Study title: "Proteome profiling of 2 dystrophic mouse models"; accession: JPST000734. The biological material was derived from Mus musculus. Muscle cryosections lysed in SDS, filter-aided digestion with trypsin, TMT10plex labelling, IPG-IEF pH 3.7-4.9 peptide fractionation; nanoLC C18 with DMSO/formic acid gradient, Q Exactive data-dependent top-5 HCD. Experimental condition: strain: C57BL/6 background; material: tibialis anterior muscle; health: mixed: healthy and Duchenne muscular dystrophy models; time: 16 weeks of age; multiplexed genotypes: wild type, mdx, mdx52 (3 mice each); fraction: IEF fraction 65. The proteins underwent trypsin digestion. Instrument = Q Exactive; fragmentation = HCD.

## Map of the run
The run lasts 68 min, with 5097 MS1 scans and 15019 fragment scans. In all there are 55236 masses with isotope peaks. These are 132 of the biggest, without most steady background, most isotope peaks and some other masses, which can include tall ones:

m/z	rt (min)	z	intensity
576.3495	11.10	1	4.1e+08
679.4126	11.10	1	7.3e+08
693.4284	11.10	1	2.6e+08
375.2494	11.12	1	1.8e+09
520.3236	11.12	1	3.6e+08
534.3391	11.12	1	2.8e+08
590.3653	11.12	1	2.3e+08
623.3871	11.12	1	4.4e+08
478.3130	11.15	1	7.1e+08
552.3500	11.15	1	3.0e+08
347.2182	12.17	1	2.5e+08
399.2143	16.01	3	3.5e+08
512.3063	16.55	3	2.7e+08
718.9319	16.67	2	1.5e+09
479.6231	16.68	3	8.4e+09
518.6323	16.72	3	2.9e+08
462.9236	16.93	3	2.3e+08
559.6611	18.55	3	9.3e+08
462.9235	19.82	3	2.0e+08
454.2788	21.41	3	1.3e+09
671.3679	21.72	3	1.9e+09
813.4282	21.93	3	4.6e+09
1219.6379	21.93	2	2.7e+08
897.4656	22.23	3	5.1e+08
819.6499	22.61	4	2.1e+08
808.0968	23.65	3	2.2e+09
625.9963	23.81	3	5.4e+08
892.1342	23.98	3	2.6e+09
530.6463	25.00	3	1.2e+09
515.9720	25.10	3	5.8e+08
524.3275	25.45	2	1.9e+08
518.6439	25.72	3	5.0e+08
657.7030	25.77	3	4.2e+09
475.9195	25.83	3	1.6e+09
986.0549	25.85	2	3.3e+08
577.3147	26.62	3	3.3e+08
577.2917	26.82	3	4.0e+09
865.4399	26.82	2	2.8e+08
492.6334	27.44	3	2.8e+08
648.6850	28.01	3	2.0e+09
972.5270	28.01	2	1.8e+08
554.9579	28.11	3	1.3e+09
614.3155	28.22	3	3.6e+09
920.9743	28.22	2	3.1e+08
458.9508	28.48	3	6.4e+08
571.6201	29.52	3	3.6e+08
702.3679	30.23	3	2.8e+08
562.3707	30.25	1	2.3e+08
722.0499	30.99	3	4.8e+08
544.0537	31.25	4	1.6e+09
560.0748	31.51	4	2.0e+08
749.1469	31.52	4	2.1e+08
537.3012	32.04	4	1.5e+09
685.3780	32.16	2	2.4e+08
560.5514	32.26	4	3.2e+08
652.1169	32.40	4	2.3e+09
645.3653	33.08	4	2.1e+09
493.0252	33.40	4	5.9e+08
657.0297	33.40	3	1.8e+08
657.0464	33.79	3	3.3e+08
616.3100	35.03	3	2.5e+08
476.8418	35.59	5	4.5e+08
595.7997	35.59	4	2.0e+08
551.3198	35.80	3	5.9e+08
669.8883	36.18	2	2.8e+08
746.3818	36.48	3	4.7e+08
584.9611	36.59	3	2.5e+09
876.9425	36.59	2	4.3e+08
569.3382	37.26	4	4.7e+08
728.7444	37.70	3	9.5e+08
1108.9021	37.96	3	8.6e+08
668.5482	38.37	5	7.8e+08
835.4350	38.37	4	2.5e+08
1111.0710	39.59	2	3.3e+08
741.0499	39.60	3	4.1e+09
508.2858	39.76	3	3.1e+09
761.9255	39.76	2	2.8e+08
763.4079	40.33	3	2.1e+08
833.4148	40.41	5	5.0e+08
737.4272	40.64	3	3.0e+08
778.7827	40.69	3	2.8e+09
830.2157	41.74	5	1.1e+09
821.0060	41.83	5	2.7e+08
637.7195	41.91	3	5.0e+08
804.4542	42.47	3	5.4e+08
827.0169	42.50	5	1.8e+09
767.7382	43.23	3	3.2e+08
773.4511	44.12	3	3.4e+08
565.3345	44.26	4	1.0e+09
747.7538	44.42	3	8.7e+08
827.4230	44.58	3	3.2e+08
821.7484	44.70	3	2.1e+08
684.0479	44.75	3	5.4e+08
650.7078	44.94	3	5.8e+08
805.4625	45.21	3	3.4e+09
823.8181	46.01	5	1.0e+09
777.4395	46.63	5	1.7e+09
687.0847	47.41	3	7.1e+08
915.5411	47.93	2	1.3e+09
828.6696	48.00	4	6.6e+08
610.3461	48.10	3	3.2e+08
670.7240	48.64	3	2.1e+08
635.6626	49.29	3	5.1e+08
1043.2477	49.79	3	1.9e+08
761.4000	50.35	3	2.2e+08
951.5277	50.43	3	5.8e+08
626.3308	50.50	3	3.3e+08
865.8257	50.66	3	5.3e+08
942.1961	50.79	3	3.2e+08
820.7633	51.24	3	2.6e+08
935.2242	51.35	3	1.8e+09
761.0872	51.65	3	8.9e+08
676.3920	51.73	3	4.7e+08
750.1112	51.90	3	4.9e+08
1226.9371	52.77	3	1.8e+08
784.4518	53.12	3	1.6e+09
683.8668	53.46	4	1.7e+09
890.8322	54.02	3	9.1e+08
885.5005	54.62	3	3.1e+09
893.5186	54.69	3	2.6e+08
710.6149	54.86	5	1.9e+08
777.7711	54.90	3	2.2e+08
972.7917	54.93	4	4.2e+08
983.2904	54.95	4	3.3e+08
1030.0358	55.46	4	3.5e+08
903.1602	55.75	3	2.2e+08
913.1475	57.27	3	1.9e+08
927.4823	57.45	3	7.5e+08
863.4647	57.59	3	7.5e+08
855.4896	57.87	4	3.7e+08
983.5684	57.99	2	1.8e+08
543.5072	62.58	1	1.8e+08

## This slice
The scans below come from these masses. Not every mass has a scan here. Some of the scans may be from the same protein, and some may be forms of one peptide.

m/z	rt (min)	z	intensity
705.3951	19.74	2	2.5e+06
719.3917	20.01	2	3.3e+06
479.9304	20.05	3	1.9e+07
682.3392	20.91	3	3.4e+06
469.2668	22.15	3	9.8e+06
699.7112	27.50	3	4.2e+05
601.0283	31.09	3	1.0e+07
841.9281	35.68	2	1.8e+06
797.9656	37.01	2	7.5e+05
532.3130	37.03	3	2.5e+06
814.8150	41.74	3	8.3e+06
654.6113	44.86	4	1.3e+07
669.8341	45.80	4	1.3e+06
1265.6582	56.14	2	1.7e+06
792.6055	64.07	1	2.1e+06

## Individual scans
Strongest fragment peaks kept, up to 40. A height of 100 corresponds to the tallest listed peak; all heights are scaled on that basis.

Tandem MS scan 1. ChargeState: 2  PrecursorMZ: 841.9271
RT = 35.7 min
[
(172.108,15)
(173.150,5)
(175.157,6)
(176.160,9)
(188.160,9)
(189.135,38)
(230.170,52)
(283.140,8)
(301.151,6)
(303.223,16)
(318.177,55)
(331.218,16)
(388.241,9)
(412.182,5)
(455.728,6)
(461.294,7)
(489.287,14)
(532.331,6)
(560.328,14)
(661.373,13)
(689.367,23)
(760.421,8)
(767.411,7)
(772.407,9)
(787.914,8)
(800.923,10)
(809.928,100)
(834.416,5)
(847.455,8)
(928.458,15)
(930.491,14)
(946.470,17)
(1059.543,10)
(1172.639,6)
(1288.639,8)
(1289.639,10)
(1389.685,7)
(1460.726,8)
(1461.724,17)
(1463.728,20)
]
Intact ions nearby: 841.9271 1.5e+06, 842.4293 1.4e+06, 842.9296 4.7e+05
Peak labels: [(189.135, "y1"), (318.177, "y2"), (760.421, "y6"), (847.455, "y7"), (331.218, "b1"), (388.241, "b2"), (489.287, "b3"), (560.328, "b4"), (689.367, "b5"), (172.108, "y1-NH3"), (301.151, "y2-NH3"), (930.491, "y8-CH4SO"), (1288.639, "y12-CH4SO"), (772.407, "b6-CH4SO"), (946.470, "b8-CH4SO"), (1172.639, "b10-CH4SO"), (303.223, "a1"), (461.294, "a3"), (532.331, "a4"), (661.373, "a5"), (809.928, "parent-CH4SO 2+"), (230.170, "intact tag"), (1289.639, "y12-CH4SO isotope")]
Peptide: (tmt)-TGTAEM(ox)SSILEER(me) (confidence 85%)
Source protein: ATP synthase F(1) complex subunit alpha, mitochondrial (Atp5f1a, Q03265)

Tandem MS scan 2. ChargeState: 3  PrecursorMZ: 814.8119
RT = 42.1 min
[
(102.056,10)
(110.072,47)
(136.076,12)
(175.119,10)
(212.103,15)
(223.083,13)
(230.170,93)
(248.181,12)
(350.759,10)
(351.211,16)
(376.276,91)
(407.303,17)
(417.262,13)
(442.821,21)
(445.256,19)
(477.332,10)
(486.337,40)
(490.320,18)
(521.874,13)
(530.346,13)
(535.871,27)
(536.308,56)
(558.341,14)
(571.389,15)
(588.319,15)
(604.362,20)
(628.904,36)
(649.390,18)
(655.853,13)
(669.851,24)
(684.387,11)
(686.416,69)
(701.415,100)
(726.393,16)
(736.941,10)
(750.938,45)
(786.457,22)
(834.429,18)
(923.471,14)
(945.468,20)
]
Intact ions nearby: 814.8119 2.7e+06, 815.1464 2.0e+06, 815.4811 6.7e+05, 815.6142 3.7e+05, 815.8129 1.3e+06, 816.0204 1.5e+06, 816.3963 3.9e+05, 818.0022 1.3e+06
Peak labels: [(376.276, "y1"), (490.320, "y2"), (604.362, "y3"), (701.415, "y4"), (351.211, "y4 2+"), (536.308, "y8 2+"), (350.759, "b2 2+"), (407.303, "b3 2+"), (442.821, "b4 2+"), (486.337, "b5 2+"), (535.871, "b6 2+"), (571.389, "b7 2+"), (628.904, "b8 2+"), (686.416, "b9 2+"), (750.938, "b10 2+"), (786.457, "b11 2+"), (684.387, "y4-NH3"), (477.332, "b5-H2O 2+"), (212.103, "internal PN"), (102.056, "E immonium"), (230.170, "intact tag")]
Peptide: (tmt)-K(tmt)LIASVADDEAAVPNNK(tmt) (confidence 99%)
Source protein: L-lactate dehydrogenase B chain (Ldhb, P16125)

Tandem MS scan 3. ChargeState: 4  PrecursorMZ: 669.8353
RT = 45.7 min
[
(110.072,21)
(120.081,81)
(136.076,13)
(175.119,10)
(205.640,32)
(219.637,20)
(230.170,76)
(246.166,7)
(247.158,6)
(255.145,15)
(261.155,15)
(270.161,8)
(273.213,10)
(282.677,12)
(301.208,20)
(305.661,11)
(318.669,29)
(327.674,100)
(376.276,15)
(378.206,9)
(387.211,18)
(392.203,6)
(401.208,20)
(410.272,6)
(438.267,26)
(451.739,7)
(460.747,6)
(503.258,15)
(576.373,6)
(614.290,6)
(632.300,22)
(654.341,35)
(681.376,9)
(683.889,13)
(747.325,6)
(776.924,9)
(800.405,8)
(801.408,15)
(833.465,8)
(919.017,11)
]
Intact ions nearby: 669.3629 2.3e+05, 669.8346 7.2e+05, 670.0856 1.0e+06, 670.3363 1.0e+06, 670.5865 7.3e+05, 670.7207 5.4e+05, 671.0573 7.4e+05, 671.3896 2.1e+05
Peak labels: [(175.119, "y1"), (503.258, "y5"), (632.300, "y6"), (747.325, "y7"), (800.405, "y12 2+"), (301.208, "b1"), (438.267, "b2"), (219.637, "b2 2+"), (270.161, "b3 2+"), (654.341, "b4"), (327.674, "b4 2+"), (801.408, "b5"), (401.208, "b5 2+"), (255.145, "y2-NH3"), (614.290, "y6-H2O"), (261.155, "b3-H2O 2+"), (318.669, "b4-H2O 2+"), (392.203, "b5-H2O 2+"), (273.213, "a1"), (410.272, "a2"), (576.373, "internal AFK(tmt)"), (110.072, "H immonium"), (120.081, "F immonium"), (136.076, "Y immonium"), (230.170, "intact tag")]
Peptide: (tmt)-AHTDFFEAFK(tmt)NYDESGSPR (confidence 99%)
Source protein: COP9 signalosome complex subunit 2 (Cops2, P61202)

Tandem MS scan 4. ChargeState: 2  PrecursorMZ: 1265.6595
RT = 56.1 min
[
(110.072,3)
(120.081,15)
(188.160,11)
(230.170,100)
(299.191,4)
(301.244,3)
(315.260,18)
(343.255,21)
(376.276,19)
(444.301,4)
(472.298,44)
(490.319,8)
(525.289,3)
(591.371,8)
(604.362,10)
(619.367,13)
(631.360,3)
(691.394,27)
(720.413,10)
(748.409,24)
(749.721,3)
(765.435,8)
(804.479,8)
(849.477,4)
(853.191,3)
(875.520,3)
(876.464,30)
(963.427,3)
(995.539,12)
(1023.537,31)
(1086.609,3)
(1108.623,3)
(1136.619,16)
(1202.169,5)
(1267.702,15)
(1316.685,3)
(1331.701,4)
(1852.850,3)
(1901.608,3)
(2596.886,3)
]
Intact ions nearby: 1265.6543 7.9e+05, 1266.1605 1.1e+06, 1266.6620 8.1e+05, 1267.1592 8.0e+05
Peak labels: [(376.276, "y1"), (490.319, "y2"), (604.362, "y3"), (691.394, "y4"), (804.479, "y5"), (875.520, "y6"), (343.255, "b1"), (472.298, "b2"), (619.367, "b3"), (748.409, "b4"), (876.464, "b5"), (1023.537, "b6"), (1136.619, "b7"), (1086.609, "y8-CH4SO"), (315.260, "a1"), (444.301, "a2"), (591.371, "a3"), (720.413, "a4"), (995.539, "a6"), (1108.623, "a7"), (120.081, "F immonium"), (230.170, "intact tag")]
Peptide: (tmt)-IEFEQFLPM(ox)M(ox)QAISNNK(tmt) (confidence 99%)
Source protein: Myosin light chain 1/3, skeletal muscle isoform (Myl1, P05977)

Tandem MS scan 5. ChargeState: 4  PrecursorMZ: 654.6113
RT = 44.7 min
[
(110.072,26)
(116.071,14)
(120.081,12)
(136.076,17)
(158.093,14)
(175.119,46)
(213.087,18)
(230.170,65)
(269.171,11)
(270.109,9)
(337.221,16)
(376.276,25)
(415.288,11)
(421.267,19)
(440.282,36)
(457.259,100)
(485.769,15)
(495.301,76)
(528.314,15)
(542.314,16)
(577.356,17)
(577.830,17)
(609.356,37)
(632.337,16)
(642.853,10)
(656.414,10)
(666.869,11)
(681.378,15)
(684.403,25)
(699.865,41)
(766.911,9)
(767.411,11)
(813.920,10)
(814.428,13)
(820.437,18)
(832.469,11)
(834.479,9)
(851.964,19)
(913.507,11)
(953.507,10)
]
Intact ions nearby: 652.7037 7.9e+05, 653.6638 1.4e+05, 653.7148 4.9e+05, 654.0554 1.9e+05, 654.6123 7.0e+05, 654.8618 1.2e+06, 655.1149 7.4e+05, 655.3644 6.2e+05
Peak labels: [(175.119, "y1"), (632.337, "y6"), (495.301, "y7 2+"), (609.356, "y9 2+"), (666.869, "y10 2+"), (766.911, "y12 2+"), (851.964, "y14 2+"), (913.507, "b6"), (457.259, "b6 2+"), (485.769, "b7 2+"), (542.314, "b8 2+"), (577.830, "b9 2+"), (699.865, "b11 2+"), (813.920, "b13 2+"), (158.093, "y1-NH3"), (440.282, "b2-NH3"), (269.171, "b3-NH3 2+"), (684.403, "b4-NH3"), (953.507, "b7-NH3"), (213.087, "internal PD"), (270.109, "internal PDG"), (415.288, "internal K(tmt)G"), (120.081, "F immonium"), (230.170, "intact tag"), (767.411, "y12 2+ isotope"), (814.428, "b13 2+ isotope")]
Peptide: (tmt)-ARPFPDGLAEDIDK(tmt)GE(me)VSAR (confidence 35%)
Source protein: Elongation factor 2 (Eef2, P58252), if the peptide is right

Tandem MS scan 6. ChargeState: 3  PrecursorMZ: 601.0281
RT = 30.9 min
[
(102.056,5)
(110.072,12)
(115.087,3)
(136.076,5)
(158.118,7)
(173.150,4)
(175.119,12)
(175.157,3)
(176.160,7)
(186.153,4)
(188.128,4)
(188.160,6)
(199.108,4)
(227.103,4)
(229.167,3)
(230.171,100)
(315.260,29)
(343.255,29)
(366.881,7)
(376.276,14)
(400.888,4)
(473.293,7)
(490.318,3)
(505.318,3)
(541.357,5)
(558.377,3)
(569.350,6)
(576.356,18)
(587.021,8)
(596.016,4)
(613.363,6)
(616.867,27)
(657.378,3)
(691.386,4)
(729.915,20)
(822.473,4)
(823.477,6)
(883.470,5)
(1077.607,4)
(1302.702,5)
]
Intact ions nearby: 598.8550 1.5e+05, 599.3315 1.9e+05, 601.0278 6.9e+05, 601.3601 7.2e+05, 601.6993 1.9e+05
Peak labels: [(376.276, "y1"), (505.318, "y2"), (576.356, "y3"), (691.386, "y4"), (616.867, "y7 2+"), (729.915, "y9 2+"), (343.255, "b1"), (569.350, "b3"), (613.363, "b7 2+"), (315.260, "a1"), (541.357, "a3"), (657.378, "internal PSK(tmt)N(deam)"), (883.470, "internal PEPSK(tmt)N(deam)"), (102.056, "E immonium"), (230.171, "intact tag")]
Peptide: (tmt)-LPEPSK(tmt)N(deam)AEK(tmt) (confidence 99%)
Source protein: Kelch-like protein 41 (Klhl41, A2AUC9)

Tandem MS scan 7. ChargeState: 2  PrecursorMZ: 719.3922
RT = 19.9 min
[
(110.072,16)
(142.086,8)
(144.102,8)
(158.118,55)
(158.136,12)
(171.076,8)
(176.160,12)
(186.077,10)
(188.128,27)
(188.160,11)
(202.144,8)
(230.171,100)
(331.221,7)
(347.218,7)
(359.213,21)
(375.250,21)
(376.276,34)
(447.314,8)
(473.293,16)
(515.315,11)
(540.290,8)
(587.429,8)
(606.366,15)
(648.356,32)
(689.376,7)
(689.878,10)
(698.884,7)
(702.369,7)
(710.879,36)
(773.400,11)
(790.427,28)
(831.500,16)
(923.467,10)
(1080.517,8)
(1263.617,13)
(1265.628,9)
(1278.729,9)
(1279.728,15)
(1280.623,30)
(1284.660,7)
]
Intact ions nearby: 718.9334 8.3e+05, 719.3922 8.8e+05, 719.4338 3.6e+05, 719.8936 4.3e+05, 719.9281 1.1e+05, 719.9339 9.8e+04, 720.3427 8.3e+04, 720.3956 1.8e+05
Peak labels: [(376.276, "y1"), (447.314, "y2"), (923.467, "y5"), (540.290, "y6 2+"), (359.213, "b1"), (515.315, "b2"), (773.400, "b4"), (648.356, "y3-NH3"), (331.221, "a1"), (710.879, "parent-NH3 2+"), (230.171, "intact tag")]
Peptide: (tmt)-EREEW(diox)AK(tmt) (confidence 90%)
Source protein: Cytochrome b-c1 complex subunit 7 (Uqcrb, Q9D855)

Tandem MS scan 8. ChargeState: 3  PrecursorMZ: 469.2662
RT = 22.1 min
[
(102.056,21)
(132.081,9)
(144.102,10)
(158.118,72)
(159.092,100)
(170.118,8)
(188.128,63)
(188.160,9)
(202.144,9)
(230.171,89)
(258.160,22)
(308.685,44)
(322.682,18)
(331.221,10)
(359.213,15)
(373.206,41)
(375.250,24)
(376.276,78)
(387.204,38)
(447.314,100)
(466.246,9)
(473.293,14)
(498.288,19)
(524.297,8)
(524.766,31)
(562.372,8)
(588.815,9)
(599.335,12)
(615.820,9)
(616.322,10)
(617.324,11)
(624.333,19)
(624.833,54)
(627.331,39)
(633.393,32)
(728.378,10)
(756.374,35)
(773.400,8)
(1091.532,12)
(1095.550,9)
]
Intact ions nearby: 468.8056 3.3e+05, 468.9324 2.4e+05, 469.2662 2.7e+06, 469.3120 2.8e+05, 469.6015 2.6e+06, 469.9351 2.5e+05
Relative to scan 7, this peptide measures about 31.99 Da lighter. The peaks in common include that scan's b1, b4, y1 and y2. Shifted by that mass, divided by the ion's charge: scan 7's y6 2+ to 524.297.
Peak labels: [(376.276, "y1"), (447.314, "y2"), (633.393, "y3"), (524.297, "y6 2+"), (359.213, "b1"), (258.160, "b2 2+"), (322.682, "b3 2+"), (773.400, "b4"), (387.204, "b4 2+"), (308.685, "y3-NH3 2+"), (373.206, "y4-NH3 2+"), (498.288, "b2-NH3"), (627.331, "b3-NH3"), (756.374, "b4-NH3"), (331.221, "a1"), (102.056, "E immonium"), (159.092, "W immonium"), (230.171, "intact tag")]
Peptide: (tmt)-EREEWAK(tmt) (confidence 99%)
Source protein: Cytochrome b-c1 complex subunit 7 (Uqcrb, Q9D855)

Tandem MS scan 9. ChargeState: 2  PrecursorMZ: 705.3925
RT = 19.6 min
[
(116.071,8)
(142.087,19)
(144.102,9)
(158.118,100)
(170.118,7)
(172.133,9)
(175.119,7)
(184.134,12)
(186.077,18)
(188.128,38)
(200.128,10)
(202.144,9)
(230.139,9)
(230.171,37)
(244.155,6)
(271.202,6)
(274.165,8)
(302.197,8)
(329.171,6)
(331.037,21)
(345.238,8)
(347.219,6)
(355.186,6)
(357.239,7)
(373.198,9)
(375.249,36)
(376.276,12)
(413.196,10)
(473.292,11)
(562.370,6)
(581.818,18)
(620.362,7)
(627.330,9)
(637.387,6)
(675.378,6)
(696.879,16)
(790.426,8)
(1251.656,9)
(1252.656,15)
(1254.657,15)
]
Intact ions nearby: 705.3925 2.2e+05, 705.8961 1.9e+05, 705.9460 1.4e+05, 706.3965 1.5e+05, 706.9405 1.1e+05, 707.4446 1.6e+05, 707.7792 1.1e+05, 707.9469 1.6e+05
Peak labels: none made
Peptide: none found

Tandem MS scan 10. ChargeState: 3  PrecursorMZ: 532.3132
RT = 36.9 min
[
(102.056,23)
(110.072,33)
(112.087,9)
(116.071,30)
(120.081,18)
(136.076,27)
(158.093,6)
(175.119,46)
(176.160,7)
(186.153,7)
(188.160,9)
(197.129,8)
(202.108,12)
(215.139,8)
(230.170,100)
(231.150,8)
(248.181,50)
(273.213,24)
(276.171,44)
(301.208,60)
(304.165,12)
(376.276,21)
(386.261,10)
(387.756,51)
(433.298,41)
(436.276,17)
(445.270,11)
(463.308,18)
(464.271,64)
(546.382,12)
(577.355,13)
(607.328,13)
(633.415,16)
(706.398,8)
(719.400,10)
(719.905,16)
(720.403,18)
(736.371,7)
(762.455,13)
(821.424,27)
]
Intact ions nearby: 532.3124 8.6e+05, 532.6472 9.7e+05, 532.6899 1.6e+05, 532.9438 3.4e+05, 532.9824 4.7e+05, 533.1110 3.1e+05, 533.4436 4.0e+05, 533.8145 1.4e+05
Peak labels: [(175.119, "y1"), (304.165, "y2"), (387.756, "y4 2+"), (445.270, "y5 2+"), (301.208, "b1"), (464.271, "b2"), (577.355, "b3"), (706.398, "b4"), (821.424, "b5"), (158.093, "y1-NH3"), (273.213, "a1"), (436.276, "a2"), (102.056, "E immonium"), (112.087, "R-NH3 immonium"), (136.076, "Y immonium"), (230.170, "intact tag")]
Peptide: (tmt)-AYIEDLK(tmt)ER (confidence 99%)
Source protein: Leucine-rich repeat-containing protein 2 (Lrrc2, Q8VDB8)

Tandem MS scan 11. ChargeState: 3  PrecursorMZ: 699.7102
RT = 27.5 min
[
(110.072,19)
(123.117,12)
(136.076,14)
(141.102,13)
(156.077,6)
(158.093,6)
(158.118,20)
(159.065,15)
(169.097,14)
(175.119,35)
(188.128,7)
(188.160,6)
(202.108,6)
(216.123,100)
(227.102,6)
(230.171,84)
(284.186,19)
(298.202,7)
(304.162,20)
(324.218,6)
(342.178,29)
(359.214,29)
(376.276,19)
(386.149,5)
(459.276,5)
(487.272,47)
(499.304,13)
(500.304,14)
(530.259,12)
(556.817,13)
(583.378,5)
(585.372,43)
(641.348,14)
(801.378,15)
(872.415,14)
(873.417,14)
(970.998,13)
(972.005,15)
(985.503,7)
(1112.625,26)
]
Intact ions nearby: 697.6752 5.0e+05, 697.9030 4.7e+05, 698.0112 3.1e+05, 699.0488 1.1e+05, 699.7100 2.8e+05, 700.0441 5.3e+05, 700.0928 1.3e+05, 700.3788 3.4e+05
Peak labels: [(175.119, "y1"), (304.162, "y2"), (530.259, "y4"), (1112.625, "y7"), (556.817, "y7 2+"), (359.214, "b1"), (487.272, "b2"), (641.348, "b4"), (801.378, "b5"), (872.415, "b6"), (985.503, "b7"), (158.093, "y1-NH3"), (459.276, "a2"), (386.149, "internal PGC(cam)A"), (583.378, "internal PQK(tmt)"), (230.171, "intact tag"), (873.417, "b6 isotope")]
Peptide: (tmt)-EQPGC(cam)ALPQK(tmt)PEER (confidence 99%)
Source protein: Zinc finger and SCAN domain-containing protein 26 (Zscan26, Q5RJ54)

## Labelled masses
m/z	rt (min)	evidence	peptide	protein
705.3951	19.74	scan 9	no label	-
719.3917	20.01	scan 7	(tmt)-EREEW(diox)AK(tmt)	Uqcrb
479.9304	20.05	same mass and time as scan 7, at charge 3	(tmt)-EREEW(diox)AK(tmt)	Uqcrb
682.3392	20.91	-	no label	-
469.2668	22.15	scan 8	(tmt)-EREEWAK(tmt)	Uqcrb
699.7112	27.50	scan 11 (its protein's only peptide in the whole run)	(tmt)-EQPGC(cam)ALPQK(tmt)PEER	Zscan26 (rests on one peptide)
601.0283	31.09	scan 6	(tmt)-LPEPSK(tmt)N(deam)AEK(tmt)	Klhl41
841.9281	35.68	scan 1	(tmt)-TGTAEM(ox)SSILEER(me)	Atp5f1a
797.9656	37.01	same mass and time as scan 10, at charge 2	(tmt)-AYIEDLK(tmt)ER	Lrrc2
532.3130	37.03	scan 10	(tmt)-AYIEDLK(tmt)ER	Lrrc2
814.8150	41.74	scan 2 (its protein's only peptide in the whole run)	(tmt)-K(tmt)LIASVADDEAAVPNNK(tmt)	Ldhb (rests on one peptide)
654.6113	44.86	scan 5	(tmt)-ARPFPDGLAEDIDK(tmt)GE(me)VSAR (only a guess)	Eef2, if the peptide is right
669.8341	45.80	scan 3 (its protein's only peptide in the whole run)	(tmt)-AHTDFFEAFK(tmt)NYDESGSPR	Cops2 (rests on one peptide)
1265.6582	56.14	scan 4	(tmt)-IEFEQFLPM(ox)M(ox)QAISNNK(tmt)	Myl1
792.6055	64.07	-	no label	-